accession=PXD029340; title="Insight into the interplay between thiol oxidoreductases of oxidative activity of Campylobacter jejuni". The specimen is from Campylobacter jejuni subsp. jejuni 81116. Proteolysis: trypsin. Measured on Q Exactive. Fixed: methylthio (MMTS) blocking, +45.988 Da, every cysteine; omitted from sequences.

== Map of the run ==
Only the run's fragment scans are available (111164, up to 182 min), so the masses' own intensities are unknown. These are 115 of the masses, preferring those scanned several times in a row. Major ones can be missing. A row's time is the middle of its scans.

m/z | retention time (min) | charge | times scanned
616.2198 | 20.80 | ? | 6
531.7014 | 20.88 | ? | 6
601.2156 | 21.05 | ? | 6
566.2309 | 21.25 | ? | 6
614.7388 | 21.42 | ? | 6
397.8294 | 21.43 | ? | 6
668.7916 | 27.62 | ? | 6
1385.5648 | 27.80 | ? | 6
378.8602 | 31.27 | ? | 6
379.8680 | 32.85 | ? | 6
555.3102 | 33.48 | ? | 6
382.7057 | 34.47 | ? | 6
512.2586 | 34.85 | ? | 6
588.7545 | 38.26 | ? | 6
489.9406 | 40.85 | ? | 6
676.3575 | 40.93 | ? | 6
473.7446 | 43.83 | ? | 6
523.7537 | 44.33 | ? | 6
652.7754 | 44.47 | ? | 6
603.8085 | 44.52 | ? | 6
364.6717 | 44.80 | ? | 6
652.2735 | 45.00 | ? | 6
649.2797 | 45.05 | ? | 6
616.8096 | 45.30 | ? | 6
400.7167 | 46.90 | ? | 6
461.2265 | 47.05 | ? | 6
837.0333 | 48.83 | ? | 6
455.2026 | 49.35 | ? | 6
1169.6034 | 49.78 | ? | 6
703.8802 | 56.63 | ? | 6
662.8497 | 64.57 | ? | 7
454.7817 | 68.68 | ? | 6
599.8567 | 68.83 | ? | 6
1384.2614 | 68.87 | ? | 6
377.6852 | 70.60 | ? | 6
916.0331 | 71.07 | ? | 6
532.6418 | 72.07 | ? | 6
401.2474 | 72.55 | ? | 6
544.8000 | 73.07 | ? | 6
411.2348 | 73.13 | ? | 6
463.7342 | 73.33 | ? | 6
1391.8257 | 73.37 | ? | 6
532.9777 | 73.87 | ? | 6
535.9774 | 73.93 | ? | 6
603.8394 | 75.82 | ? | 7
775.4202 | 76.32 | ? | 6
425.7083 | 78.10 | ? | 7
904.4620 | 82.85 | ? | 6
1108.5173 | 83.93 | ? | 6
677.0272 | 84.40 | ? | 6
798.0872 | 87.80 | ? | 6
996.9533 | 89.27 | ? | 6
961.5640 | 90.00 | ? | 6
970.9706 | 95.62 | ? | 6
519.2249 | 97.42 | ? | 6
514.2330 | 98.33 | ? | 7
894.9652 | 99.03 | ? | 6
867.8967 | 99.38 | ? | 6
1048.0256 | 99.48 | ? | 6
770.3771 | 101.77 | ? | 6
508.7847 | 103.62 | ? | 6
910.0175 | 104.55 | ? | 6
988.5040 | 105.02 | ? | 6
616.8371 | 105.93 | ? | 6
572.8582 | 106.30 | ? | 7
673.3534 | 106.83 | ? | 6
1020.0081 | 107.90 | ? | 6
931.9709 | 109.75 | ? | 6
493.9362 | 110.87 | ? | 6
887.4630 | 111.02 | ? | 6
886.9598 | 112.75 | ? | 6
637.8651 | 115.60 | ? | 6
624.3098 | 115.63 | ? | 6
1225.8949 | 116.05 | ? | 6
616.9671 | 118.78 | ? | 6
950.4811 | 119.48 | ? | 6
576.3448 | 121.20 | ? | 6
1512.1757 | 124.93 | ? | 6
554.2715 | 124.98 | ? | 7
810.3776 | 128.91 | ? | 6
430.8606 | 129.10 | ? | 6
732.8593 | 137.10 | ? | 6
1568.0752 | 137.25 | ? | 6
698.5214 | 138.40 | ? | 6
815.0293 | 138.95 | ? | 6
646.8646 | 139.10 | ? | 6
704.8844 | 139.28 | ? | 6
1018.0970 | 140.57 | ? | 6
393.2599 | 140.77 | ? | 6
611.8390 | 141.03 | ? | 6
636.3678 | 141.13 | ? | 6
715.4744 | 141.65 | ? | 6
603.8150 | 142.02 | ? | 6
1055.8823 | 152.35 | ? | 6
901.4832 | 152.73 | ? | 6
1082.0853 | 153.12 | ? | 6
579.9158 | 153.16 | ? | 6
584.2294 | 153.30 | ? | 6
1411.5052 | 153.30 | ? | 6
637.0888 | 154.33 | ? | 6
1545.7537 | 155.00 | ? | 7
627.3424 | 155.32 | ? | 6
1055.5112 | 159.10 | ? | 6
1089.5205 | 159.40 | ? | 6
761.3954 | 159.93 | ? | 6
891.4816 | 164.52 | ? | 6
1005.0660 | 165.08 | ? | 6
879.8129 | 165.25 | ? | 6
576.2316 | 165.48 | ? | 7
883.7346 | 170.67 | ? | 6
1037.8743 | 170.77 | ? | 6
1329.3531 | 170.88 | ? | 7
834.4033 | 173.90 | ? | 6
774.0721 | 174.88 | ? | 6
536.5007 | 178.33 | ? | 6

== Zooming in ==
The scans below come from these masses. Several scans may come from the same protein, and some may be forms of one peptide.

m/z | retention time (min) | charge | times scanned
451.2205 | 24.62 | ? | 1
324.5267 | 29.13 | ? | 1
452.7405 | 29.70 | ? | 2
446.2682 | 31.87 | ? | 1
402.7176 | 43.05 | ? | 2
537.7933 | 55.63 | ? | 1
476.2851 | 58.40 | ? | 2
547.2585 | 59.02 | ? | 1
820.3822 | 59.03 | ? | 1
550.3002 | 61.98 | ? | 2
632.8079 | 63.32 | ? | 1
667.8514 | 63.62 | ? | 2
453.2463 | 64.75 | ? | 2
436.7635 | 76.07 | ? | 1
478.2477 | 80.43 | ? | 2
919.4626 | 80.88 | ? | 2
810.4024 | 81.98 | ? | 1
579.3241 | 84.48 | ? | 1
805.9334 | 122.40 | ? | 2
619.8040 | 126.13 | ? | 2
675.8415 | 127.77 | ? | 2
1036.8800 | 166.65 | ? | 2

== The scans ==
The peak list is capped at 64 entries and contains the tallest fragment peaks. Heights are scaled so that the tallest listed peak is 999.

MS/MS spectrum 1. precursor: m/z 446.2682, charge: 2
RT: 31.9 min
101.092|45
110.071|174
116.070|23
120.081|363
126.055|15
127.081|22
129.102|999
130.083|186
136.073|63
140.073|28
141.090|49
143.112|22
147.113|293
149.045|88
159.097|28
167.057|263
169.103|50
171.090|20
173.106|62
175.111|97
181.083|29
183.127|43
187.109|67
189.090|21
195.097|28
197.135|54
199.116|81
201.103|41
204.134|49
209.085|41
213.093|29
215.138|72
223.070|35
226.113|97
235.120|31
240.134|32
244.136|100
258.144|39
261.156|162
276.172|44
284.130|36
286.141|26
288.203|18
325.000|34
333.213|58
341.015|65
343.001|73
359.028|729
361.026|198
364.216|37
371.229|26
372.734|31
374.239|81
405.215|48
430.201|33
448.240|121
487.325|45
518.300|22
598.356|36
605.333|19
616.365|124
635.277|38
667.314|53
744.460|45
Peaks accounted for: {"129.10": "y1-H2O", "120.08": "F immonium", "147.11": "y1", "261.16": "y2", "616.37": "y5", "374.24": "y3", "405.22": "b3", "744.46": "y6", "487.33": "y4", "276.17": "b2", "598.36": "y5-H2O", "372.73": "y6++", "371.23": "internal-KEI", "518.30": "b4"}
Plausible peptides:
1. FKEIINK (99%)
Protein: Uncharacterized protein (BG735_04510, A0A5T0PYI5)

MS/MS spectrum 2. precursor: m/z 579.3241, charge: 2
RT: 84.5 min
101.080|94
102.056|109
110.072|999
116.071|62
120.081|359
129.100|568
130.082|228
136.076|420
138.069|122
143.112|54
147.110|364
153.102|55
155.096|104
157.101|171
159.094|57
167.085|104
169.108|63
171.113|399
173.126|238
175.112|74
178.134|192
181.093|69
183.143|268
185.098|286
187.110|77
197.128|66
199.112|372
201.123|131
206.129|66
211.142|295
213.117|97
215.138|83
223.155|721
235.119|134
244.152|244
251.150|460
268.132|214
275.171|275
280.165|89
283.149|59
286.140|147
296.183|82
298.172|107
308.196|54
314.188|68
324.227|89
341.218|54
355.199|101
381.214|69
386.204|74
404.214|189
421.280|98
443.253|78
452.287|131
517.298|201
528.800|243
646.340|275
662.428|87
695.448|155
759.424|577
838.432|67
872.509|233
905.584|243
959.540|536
Peaks accounted for: {"759.42": "y7", "959.54": "y9", "171.11": "a2", "275.17": "y3", "646.34": "y6", "528.80": "y10++", "872.51": "y8", "268.13": "b3-H2O", "517.30": "y5", "404.21": "y4", "286.14": "b3", "201.12": "y2-NH3", "102.06": "E immonium", "443.25": "internal-SILE", "386.20": "y4-H2O", "381.21": "b4-H2O"}
Plausible peptides:
1. TPSILEIEGAK (99%)
Protein: LL-diaminopimelate aminotransferase (F0J77_04880, A0A5Z1D6D3)

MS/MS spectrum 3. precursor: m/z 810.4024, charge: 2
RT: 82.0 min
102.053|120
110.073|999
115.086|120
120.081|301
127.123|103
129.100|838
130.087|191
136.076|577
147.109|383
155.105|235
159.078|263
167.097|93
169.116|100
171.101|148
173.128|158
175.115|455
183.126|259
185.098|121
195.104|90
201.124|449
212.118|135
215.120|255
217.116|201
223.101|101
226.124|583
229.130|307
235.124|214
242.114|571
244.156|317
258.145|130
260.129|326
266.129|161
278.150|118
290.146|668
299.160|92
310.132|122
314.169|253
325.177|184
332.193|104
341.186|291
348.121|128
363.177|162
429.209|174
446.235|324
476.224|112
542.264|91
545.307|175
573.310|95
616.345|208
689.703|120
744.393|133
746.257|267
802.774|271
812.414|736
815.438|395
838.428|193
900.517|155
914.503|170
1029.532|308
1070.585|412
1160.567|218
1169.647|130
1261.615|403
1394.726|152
Peaks accounted for: {"242.11": "b3-H2O", "201.12": "y2-NH3", "1261.62": "y12", "815.44": "y8", "260.13": "b3", "446.24": "y4", "1029.53": "y10", "341.19": "b4-H2O", "159.08": "b2", "1160.57": "y11", "616.35": "y6", "130.09": "y1-NH3", "545.31": "y5", "429.21": "y4-NH3", "914.50": "y9", "744.39": "y7", "258.15": "internal-GTV", "348.12": "internal-TMD", "332.19": "y3"}
Plausible peptides:
1. TGTVTMDVAQAVNNAK (99%)
Protein: Large ribosomal subunit protein uL1 (rplA, A8FKR0)

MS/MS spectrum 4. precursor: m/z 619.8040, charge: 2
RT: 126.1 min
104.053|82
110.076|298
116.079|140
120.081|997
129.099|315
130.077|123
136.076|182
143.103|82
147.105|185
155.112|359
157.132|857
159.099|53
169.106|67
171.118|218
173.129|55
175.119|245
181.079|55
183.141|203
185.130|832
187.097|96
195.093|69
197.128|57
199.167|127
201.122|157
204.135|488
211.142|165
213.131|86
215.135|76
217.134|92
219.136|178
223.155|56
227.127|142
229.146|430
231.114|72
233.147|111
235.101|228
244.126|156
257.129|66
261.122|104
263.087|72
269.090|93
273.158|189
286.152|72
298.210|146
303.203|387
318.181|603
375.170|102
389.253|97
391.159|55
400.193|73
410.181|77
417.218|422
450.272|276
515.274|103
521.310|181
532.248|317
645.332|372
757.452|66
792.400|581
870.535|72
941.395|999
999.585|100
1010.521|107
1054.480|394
Peaks accounted for: {"941.40": "y7", "120.08": "F immonium", "157.13": "a2", "185.13": "b2", "792.40": "y6", "417.22": "y3", "1054.48": "y8", "645.33": "y5", "532.25": "y4", "175.12": "y1", "298.21": "b3", "400.19": "y3-NH3", "263.09": "internal-LC", "286.15": "y2-NH3"}
Plausible peptides:
1. ALLCFLDNQR (99%)
Protein: Ornithine carbamoyltransferase (arcB, A8FM43) (or a close relative)

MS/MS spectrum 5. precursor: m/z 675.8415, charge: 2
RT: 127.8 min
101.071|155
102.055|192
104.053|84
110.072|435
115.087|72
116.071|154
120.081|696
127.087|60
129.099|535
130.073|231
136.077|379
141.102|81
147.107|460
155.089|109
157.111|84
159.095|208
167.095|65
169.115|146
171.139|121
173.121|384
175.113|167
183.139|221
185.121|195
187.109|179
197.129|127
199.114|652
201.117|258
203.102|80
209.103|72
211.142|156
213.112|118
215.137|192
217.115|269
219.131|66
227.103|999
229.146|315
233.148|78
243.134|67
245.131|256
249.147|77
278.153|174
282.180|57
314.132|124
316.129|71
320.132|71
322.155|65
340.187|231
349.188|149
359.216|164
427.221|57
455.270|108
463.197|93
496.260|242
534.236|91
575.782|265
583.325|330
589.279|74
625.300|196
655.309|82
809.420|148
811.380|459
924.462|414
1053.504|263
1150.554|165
Peaks accounted for: {"120.08": "F immonium", "811.38": "y6", "924.46": "y7", "575.78": "y9++", "1053.50": "y8", "496.26": "y4", "340.19": "internal-PEI", "625.30": "y5", "102.06": "E immonium", "278.15": "y2", "1150.55": "y9", "349.19": "y3", "314.13": "internal-SPE", "463.20": "internal-WEF", "534.24": "internal-WEFA", "104.05": "M immonium", "655.31": "internal-PEIWE", "427.22": "b4"}
Plausible peptides:
1. ISPEIWEFAMK (99%)
Protein: Ornithine carbamoyltransferase (arcB, A8FM43) (or a close relative)

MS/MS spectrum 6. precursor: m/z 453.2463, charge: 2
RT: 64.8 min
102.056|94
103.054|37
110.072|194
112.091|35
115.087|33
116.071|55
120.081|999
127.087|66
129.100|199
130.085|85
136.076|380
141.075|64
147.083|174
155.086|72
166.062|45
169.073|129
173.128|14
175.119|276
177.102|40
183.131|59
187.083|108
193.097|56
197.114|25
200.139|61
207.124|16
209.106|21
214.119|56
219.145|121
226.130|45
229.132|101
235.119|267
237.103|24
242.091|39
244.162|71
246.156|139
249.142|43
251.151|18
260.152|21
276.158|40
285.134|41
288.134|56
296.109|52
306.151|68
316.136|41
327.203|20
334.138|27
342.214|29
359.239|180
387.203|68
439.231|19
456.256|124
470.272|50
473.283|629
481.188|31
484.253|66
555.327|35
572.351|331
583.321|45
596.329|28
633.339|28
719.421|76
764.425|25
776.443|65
Peaks accounted for: {"120.08": "F immonium", "473.28": "y4", "572.35": "y5", "175.12": "y1", "359.24": "y3", "246.16": "y2", "456.26": "y4-NH3", "229.13": "y2-NH3", "102.06": "a1", "719.42": "y6", "776.44": "y7", "214.12": "internal-VN", "555.33": "y5-NH3", "342.21": "y3-NH3", "334.14": "b3", "327.20": "internal-VNL"}
Plausible peptides:
1. EGFVNLAR (99%)
Protein: LL-diaminopimelate aminotransferase (F0J77_04880, A0A5Z1D6D3)

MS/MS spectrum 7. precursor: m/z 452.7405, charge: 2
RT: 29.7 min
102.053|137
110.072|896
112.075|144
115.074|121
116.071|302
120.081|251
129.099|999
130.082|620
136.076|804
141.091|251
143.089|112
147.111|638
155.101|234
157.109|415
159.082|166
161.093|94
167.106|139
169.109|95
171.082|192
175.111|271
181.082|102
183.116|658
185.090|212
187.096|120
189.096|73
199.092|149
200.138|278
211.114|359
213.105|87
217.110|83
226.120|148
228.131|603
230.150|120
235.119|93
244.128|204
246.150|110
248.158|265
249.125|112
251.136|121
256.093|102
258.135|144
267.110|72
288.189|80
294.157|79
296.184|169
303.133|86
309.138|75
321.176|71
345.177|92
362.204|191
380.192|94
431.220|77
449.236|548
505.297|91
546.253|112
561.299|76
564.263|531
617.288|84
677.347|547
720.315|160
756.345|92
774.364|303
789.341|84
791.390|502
Peaks accounted for: {"147.11": "y1", "449.24": "y4", "677.35": "y6", "564.26": "y5", "791.39": "y7", "774.36": "y7-NH3", "200.14": "a2", "248.16": "y2", "362.20": "y3", "230.15": "y2-H2O", "546.25": "y5-H2O", "345.18": "y3-NH3", "303.13": "internal-SNT"}
Plausible peptides:
1. LNLDSNTK (99%)
Protein: 6,7-dimethyl-8-ribityllumazine synthase (ribH, A8FKH0)

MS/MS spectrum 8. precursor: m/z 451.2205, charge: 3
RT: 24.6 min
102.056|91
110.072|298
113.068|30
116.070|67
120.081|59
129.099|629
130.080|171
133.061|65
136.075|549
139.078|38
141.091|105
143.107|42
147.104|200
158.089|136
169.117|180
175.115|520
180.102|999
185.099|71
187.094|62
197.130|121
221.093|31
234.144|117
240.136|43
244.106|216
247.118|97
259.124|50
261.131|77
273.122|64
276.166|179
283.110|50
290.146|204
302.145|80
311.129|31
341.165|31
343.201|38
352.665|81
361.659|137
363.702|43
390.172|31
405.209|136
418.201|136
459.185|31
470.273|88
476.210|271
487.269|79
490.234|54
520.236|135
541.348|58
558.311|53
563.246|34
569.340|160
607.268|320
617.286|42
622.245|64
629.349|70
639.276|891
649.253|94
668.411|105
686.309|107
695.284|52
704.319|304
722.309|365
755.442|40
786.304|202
Peaks accounted for: {"136.08": "Y immonium", "607.27": "y5", "704.32": "y6", "276.17": "y2", "405.21": "y3", "520.24": "y4", "686.31": "y6-H2O", "102.06": "E immonium", "352.67": "y6++"}
Plausible peptides:
1. IKDQYPSDETR (90%)
Protein: UPF0323 lipoprotein C8J_0347 (C8J_0347, A8FKF9)

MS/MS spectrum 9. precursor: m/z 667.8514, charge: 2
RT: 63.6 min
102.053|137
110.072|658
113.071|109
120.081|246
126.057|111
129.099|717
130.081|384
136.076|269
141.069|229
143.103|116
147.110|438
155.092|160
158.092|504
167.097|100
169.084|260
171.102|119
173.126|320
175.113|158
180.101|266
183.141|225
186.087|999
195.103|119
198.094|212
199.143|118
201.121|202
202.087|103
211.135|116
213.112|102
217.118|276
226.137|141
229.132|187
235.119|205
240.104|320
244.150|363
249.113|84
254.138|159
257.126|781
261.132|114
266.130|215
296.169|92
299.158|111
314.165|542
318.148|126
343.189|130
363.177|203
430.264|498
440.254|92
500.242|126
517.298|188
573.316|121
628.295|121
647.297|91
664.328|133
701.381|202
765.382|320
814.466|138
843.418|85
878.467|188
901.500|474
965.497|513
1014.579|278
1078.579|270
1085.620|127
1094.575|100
Peaks accounted for: {"186.09": "b2", "257.13": "b3", "965.50": "y9", "158.09": "a2", "430.26": "y4", "901.50": "y9-CH4SO", "147.11": "y1", "765.38": "y7", "1014.58": "y10-CH4SO", "1078.58": "y10", "701.38": "y7-CH4SO", "878.47": "y8", "517.30": "y5", "229.13": "a3", "814.47": "y8-CH4SO", "664.33": "y6", "1085.62": "y11-CH4SO"}
Plausible peptides:
1. NAALSLTM(ox)SPSVK (99%)
Protein: Large ribosomal subunit protein uL1 (rplA, A8FKR0)

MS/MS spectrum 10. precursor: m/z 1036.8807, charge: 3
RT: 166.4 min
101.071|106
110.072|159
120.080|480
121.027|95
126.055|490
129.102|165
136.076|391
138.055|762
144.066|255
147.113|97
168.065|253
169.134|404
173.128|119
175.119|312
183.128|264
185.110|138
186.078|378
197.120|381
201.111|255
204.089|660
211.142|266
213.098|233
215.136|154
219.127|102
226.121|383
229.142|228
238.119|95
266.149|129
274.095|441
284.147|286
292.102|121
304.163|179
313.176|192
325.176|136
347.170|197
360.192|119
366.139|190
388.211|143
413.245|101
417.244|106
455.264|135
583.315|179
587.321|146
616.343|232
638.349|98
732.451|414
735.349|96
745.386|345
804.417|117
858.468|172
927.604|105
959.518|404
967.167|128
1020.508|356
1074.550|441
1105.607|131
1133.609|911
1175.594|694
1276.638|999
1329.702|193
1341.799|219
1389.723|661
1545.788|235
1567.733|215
Peaks accounted for: {"1276.64": "y11", "1133.61": "b11", "1175.59": "y10", "1389.72": "y12", "120.08": "F immonium", "1074.55": "y9", "959.52": "y8", "745.39": "y6", "175.12": "y1", "211.14": "internal-IP", "616.34": "y5", "304.16": "y2", "858.47": "y7", "110.07": "H immonium", "587.32": "internal-PVSFGV", "455.26": "b5", "1105.61": "a11", "417.24": "y3", "101.07": "Q immonium", "638.35": "b7-NH3"}
Plausible peptides:
1. GIANVSLNHNIPVSFGVLTTDTIEQAIER (99%)
Protein: 6,7-dimethyl-8-ribityllumazine synthase (ribH, A8FKH0)

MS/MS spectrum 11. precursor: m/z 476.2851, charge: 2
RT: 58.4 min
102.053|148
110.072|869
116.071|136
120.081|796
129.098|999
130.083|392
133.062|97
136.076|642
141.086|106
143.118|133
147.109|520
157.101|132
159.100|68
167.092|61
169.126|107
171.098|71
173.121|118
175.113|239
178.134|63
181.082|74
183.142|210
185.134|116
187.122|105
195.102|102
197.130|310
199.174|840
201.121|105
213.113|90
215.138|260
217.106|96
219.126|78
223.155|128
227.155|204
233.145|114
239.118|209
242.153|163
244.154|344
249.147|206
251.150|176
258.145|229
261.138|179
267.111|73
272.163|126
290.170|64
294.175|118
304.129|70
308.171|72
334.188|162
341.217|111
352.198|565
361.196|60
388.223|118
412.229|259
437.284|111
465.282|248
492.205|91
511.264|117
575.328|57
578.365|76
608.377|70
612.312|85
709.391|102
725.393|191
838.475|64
Peaks accounted for: {"110.07": "H immonium", "725.39": "y6", "511.26": "y4", "133.06": "y1", "612.31": "y5", "578.37": "b5", "838.48": "y7"}
Plausible peptides:
1. IILTHIQN (90%)
Protein: Uncharacterized protein (A9333_06620, A0A5T0NBI4)

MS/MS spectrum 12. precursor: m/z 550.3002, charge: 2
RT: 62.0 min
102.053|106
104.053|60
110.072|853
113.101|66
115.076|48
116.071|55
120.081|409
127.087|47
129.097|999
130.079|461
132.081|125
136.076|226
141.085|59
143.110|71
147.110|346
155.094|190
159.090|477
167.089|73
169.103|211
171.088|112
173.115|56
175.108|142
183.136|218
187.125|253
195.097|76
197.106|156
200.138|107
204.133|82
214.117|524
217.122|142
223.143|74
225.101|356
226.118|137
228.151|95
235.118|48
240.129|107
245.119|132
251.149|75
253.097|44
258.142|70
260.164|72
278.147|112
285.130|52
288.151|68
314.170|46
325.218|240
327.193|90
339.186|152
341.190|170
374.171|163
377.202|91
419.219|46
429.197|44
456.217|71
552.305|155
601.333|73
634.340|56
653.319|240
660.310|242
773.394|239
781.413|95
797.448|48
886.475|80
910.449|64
Peaks accounted for: {"110.07": "H immonium", "214.12": "b2", "120.08": "F immonium", "660.31": "y6", "773.39": "y7", "341.19": "y3", "204.13": "y2", "886.48": "y8", "456.22": "y4"}
Plausible peptides:
1. VNIIGFDHGK (99%)
Protein: Deacylase (FZL57_04175, A0A5Y8Y2J6)

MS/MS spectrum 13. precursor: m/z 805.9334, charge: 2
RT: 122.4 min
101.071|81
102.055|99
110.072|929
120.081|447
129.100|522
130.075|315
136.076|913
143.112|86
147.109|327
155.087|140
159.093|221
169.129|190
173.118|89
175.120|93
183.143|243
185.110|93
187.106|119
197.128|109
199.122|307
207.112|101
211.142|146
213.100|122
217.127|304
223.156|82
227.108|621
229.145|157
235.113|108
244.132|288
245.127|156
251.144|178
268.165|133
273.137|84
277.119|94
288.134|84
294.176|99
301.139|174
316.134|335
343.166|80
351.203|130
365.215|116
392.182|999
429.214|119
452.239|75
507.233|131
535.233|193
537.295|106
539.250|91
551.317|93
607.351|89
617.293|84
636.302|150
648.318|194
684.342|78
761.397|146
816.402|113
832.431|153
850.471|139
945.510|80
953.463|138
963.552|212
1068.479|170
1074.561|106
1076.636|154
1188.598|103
Peaks accounted for: {"110.07": "H immonium", "136.08": "Y immonium", "963.55": "y8", "648.32": "b5", "535.23": "b4", "1076.64": "y9", "832.43": "b7", "761.40": "b6", "850.47": "y7", "507.23": "a4", "1074.56": "b9", "537.30": "y4", "1188.60": "b10", "207.11": "a2", "102.06": "E immonium", "607.35": "y10++", "945.51": "b8"}
Plausible peptides:
1. AYYHLLAIENYLK (50%)
2. AYYHILAIENYLK (50%)
I/L variants: identical fragment masses.
Protein: Deacylase (FZL57_04175, A0A5Y8Y2J6)

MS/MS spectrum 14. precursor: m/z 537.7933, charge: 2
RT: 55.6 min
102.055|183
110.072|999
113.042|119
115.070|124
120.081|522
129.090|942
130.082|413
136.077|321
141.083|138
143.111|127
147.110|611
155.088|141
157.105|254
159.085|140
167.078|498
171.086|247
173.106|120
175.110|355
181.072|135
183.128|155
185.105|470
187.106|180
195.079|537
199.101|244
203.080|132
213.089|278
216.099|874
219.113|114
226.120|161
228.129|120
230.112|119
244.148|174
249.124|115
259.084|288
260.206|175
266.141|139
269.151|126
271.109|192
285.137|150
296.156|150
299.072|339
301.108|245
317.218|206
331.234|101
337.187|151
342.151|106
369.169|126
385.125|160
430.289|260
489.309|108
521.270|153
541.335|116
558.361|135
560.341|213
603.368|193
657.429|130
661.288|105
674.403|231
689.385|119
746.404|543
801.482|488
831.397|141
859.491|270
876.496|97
Peaks accounted for: {"216.10": "b2", "746.40": "y8", "859.49": "y9", "560.34": "y6", "102.06": "E immonium", "689.39": "y7", "489.31": "y5", "331.23": "y3"}
Plausible peptides:
1. TNLGEASAALK (90%)
Protein: Uncharacterized protein (BG735_04510, A0A5T0PYI5)

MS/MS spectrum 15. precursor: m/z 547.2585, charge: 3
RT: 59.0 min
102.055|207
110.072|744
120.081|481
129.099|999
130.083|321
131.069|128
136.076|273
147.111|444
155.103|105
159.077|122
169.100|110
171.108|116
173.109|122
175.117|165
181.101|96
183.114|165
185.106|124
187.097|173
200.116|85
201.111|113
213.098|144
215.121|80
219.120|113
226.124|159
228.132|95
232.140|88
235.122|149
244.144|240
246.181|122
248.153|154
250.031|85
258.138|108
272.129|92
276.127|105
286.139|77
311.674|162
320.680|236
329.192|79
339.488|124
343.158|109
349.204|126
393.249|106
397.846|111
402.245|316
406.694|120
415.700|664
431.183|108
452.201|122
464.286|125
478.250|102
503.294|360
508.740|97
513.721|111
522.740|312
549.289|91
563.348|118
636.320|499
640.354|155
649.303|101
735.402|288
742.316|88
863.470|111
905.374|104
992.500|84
Peaks accounted for: {"110.07": "H immonium", "636.32": "y6", "120.08": "F immonium", "147.11": "y1", "735.40": "y7", "136.08": "Y immonium", "102.06": "E immonium", "349.20": "y3", "343.16": "b4", "905.37": "b8", "478.25": "y4", "649.30": "y11++", "549.29": "y5", "742.32": "b7", "286.14": "internal-STP"}
Plausible peptides:
1. GSTPHFDYVSAETTK (99%)
Protein: 6,7-dimethyl-8-ribityllumazine synthase (ribH, A8FKH0)

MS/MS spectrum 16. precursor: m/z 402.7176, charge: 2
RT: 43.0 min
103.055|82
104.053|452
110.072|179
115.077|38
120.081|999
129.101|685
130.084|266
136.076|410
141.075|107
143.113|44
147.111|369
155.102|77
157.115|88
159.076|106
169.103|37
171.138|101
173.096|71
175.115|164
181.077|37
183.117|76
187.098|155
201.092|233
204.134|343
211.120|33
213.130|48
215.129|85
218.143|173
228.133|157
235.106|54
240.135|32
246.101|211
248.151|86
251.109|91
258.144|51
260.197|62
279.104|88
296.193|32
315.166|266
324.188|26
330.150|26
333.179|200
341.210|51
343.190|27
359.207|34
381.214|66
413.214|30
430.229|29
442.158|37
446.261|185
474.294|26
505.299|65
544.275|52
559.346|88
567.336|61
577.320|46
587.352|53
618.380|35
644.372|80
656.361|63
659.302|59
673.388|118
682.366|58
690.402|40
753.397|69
Peaks accounted for: {"129.10": "y1-H2O", "104.05": "M immonium", "147.11": "y1", "204.13": "y2", "130.08": "y1-NH3", "315.17": "y3-H2O", "333.18": "y3", "446.26": "y4", "673.39": "y6", "559.35": "y5", "656.36": "y6-NH3"}
Plausible peptides:
1. MNIIEGK (95%)
Protein: 6,7-dimethyl-8-ribityllumazine synthase (ribH, A8FKH0)

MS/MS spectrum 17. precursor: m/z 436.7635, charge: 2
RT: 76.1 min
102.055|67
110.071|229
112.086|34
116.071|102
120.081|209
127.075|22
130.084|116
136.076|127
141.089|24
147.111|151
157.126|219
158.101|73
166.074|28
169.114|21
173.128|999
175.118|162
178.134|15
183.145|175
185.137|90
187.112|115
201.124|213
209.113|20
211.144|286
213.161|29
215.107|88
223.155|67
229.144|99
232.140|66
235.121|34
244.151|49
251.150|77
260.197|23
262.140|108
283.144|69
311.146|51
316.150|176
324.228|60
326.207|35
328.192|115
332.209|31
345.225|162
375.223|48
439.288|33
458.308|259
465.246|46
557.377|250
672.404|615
Peaks accounted for: {"173.13": "a2", "672.40": "y6", "458.31": "y4", "557.38": "y5", "201.12": "b2", "316.15": "b3", "345.23": "y3", "175.12": "y1", "232.14": "y2", "112.09": "R-NH3 immonium", "213.16": "internal-VI"}
Plausible peptides:
1. SLDVIIGR (99%)
Protein: Response regulator transcription factor (APU83_01430, A0A5T0Z4F9)

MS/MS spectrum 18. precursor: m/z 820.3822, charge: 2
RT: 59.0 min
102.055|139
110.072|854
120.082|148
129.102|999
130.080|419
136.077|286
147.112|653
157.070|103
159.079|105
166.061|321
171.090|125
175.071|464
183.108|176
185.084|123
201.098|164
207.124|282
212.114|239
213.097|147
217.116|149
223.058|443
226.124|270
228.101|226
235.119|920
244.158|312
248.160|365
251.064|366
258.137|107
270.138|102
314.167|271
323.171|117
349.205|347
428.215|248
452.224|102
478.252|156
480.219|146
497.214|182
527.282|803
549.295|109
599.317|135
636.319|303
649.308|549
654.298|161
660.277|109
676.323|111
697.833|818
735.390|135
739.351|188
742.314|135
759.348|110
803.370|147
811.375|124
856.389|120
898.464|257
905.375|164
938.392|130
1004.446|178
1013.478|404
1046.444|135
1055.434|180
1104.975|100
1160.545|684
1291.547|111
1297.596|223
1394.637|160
The same neutral mass as scan 15, in a different charge state and at about the same time. Recurring here: scan 15's b8, y1, y3, y4, y5, y6, y7 and y11++.
Peaks accounted for: {"129.10": "y1-H2O", "235.12": "internal-PH", "110.07": "H immonium", "697.83": "y12++", "1160.55": "y10", "147.11": "y1", "649.31": "y11++", "1013.48": "y9", "248.16": "y2", "349.21": "y3", "636.32": "y6", "136.08": "Y immonium", "207.12": "internal-PH-CO", "898.46": "y8", "228.10": "b3-H2O", "1297.60": "y11", "739.35": "y13-H2O++", "497.21": "internal-PHFD", "1004.45": "b9", "905.38": "b8", "1394.64": "y12", "478.25": "y4", "120.08": "F immonium", "480.22": "b5", "102.06": "E immonium", "742.31": "b7", "735.39": "y7", "811.38": "precursor-H2O++", "1291.55": "b12", "759.35": "internal-PHFDYV", "549.30": "y5", "660.28": "internal-PHFDY", "452.22": "a5"}
Plausible peptides:
1. GSTPHFDYVSAETTK (99%)
Protein: 6,7-dimethyl-8-ribityllumazine synthase (ribH, A8FKH0)

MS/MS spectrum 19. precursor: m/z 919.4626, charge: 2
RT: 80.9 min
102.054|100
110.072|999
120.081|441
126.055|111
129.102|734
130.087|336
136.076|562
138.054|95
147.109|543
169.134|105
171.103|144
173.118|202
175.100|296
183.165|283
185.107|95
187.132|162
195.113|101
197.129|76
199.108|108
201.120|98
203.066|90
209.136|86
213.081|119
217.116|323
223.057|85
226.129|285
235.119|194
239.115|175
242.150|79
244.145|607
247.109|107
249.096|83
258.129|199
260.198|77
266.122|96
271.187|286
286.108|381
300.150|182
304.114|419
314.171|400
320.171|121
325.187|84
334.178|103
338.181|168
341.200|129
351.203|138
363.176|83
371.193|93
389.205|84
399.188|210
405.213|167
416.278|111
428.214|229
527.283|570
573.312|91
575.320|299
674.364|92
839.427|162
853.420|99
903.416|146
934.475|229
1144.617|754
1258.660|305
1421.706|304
Peaks accounted for: {"1144.62": "y10", "129.10": "y1-H2O", "136.08": "Y immonium", "304.11": "b3", "130.09": "y1-NH3", "1258.66": "y11", "934.48": "y8", "399.19": "b4-H2O", "102.05": "E immonium", "203.07": "b2", "325.19": "internal-NPL"}
Plausible peptides:
1. SDTIYNPLSLQSEDKK (90%)
Protein: Site-specific DNA-methyltransferase (F8Y55_02680, A0A624F3T6)

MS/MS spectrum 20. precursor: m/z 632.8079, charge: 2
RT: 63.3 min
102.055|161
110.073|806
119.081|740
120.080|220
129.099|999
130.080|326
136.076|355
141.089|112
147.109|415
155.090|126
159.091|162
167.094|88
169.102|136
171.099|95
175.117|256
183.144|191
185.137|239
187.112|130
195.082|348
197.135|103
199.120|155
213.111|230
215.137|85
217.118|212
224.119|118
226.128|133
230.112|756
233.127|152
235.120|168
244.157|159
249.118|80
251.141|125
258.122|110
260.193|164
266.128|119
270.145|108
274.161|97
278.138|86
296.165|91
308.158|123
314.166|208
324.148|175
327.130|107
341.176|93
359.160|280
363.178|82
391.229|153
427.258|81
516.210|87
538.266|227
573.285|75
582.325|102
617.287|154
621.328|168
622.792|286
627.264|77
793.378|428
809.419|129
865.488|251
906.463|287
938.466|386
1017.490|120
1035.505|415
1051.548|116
Peaks accounted for: {"230.11": "b2", "793.38": "y7", "1035.51": "y9", "906.46": "y8", "359.16": "b3", "621.33": "y5", "102.06": "E immonium", "1017.49": "y9-H2O", "627.26": "b6-NH3", "573.29": "y10-H2O++"}
Plausible peptides:
1. TQELGDTEMLK (99%)
Protein: Deacylase (FZL57_04175, A0A5Y8Y2J6)

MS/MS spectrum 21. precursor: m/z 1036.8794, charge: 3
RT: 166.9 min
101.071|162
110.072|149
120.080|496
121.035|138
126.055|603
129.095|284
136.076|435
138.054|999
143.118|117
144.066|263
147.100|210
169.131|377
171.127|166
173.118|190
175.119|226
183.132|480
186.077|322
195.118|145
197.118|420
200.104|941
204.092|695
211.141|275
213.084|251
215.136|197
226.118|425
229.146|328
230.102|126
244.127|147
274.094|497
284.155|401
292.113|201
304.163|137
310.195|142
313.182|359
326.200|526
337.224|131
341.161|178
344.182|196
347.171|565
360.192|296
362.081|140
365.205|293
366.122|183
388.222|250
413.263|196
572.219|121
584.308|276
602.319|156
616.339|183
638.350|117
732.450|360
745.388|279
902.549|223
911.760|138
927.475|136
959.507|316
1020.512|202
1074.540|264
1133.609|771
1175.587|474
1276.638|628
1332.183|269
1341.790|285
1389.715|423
The same precursor as scan 10. Shared peaks include that scan's y2, y5, y6, y8, y9, y10, y11 and y12.
Peaks accounted for: {"1133.61": "b11", "1276.64": "y11", "120.08": "F immonium", "1175.59": "y10", "1389.72": "y12", "959.51": "y8", "745.39": "y6", "1074.54": "y9", "175.12": "y1", "1020.51": "b10", "344.18": "internal-TIE", "616.34": "y5", "101.07": "Q immonium", "110.07": "H immonium", "304.16": "y2", "143.12": "a2", "638.35": "b7-NH3"}
Plausible peptides:
1. GIANVSLNHNIPVSFGVLTTDTIEQAIER (90%)
Protein: 6,7-dimethyl-8-ribityllumazine synthase (ribH, A8FKH0)

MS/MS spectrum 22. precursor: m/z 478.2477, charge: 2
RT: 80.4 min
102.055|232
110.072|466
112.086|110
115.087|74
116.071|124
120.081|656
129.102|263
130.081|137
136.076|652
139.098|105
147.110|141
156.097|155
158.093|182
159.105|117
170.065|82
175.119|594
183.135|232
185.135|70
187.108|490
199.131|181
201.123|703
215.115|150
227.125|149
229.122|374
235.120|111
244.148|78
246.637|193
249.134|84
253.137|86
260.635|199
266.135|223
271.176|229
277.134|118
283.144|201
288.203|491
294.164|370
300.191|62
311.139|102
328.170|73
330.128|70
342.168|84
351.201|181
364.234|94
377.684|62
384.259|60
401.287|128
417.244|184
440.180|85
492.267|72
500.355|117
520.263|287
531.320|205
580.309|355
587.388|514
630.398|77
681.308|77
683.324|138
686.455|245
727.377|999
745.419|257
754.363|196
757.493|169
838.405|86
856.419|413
Peaks accounted for: {"727.38": "y5", "201.12": "a2", "120.08": "F immonium", "136.08": "Y immonium", "175.12": "y1", "288.20": "y2", "856.42": "y6", "580.31": "y4", "102.06": "E immonium", "271.18": "y2-NH3", "283.14": "internal-FY-CO", "417.24": "y3", "158.09": "y1-NH3", "112.09": "R-NH3 immonium", "311.14": "internal-FY", "838.41": "y6-H2O", "440.18": "internal-EFY"}
Plausible peptides:
1. VEFYELR (99%)
Protein: Deacylase (FZL57_04175, A0A5Y8Y2J6)

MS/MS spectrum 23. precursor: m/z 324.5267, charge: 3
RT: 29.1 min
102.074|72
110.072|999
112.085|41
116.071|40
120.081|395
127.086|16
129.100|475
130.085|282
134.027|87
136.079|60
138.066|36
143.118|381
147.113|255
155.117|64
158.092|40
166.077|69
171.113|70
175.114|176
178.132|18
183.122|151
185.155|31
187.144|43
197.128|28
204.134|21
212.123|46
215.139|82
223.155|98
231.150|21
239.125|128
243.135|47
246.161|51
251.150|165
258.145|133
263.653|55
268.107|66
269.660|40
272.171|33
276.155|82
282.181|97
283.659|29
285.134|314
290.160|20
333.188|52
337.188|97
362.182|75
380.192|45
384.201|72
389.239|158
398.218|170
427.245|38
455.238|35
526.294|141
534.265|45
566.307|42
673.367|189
Peaks accounted for: {"110.07": "H immonium", "120.08": "F immonium", "143.12": "internal-AV-CO", "285.13": "internal-FH", "130.09": "y1-NH3", "147.11": "y1", "673.37": "y5", "398.22": "internal-FHL", "251.15": "internal-HL", "389.24": "y3", "526.29": "y4", "258.15": "y2-H2O", "223.16": "internal-HL-CO", "337.19": "y5++", "282.18": "b3-NH3", "215.14": "internal-LE-CO", "276.16": "y2", "362.18": "internal-HLE-H2O", "384.20": "internal-VFH", "171.11": "internal-AV", "263.65": "y4++", "243.14": "internal-LE", "380.19": "internal-HLE", "566.31": "b5-NH3", "455.24": "internal-AVFH", "283.66": "b5-NH3++"}
Plausible peptides:
1. KAVFHLEK (99%)
Protein: Probable transcriptional regulatory protein C8J_1116 (C8J_1116, A8FMM8) (or a close relative)

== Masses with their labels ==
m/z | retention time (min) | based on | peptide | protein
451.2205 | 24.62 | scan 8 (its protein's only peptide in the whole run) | IKDQYPSDETR | C8J_0347 (rests on one peptide)
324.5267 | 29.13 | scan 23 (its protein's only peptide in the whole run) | KAVFHLEK | C8J_1116 (or a close relative) (rests on one peptide)
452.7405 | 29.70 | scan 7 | LNLDSNTK | ribH
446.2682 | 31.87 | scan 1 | FKEIINK | Uncharacterized protein (A0A5T0PYI5)
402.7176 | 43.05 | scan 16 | MNIIEGK | ribH
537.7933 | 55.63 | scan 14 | TNLGEASAALK | Uncharacterized protein (A0A5T0PYI5)
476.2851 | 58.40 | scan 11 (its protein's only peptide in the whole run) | IILTHIQN | Uncharacterized protein (A0A5T0NBI4) (rests on one peptide)
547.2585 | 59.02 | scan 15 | GSTPHFDYVSAETTK | ribH
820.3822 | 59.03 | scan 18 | GSTPHFDYVSAETTK | ribH
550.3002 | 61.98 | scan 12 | VNIIGFDHGK | Deacylase (A0A5Y8Y2J6)
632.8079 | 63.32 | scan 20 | TQELGDTEMLK | Deacylase (A0A5Y8Y2J6)
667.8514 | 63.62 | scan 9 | NAALSLTM(ox)SPSVK | rplA
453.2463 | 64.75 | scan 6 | EGFVNLAR | LL-diaminopimelate aminotransferase (A0A5Z1D6D3)
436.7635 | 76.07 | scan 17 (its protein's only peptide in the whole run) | SLDVIIGR | Response regulator transcription factor (A0A5T0Z4F9) (rests on one peptide)
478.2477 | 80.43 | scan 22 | VEFYELR | Deacylase (A0A5Y8Y2J6)
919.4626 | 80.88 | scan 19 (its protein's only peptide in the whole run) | SDTIYNPLSLQSEDKK | Site-specific DNA-methyltransferase (A0A624F3T6) (rests on one peptide)
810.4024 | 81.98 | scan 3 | TGTVTMDVAQAVNNAK | rplA
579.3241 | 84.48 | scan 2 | TPSILEIEGAK | LL-diaminopimelate aminotransferase (A0A5Z1D6D3)
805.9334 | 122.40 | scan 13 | AYYHLLAIENYLK (I or L uncertain) | Deacylase (A0A5Y8Y2J6)
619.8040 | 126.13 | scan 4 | ALLCFLDNQR | arcB (or a close relative)
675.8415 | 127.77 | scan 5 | ISPEIWEFAMK | arcB (or a close relative)
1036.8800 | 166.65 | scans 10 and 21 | GIANVSLNHNIPVSFGVLTTDTIEQAIER | ribH

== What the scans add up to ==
- Scans 1 and 14: 2 peptides of Uncharacterized protein (BG735_04510, A0A5T0PYI5). These scans cover residues 116-122 and 139-149 of its 209 residues.
- Scans 2 and 6: 2 peptides of LL-diaminopimelate aminotransferase (F0J77_04880, A0A5Z1D6D3). These scans cover residues 106-113 and 227-237 of its 400 residues.
- Scans 3 and 9: 2 peptides of Large ribosomal subunit protein uL1 (rplA, A8FKR0). These scans cover residues 142-157 and 211-223 of its 233 residues.
- Scans 4 and 5: 2 peptides of Ornithine carbamoyltransferase (arcB, A8FM43). These scans cover residues 182-192 and 294-303 of its 306 residues. Each could also come from a close relative.
- Scans 7, 10, 15, 16, 18 and 21: 4 peptides of 6,7-dimethyl-8-ribityllumazine synthase (ribH, A8FKH0). These scans cover residues 1-15 and 85-128 of its 154 residues.
- Scans 12, 13, 20 and 22: 4 peptides of Deacylase (FZL57_04175, A0A5Y8Y2J6). These scans cover residues 193-203, 231-243, 376-385 and 412-418 of its 464 residues.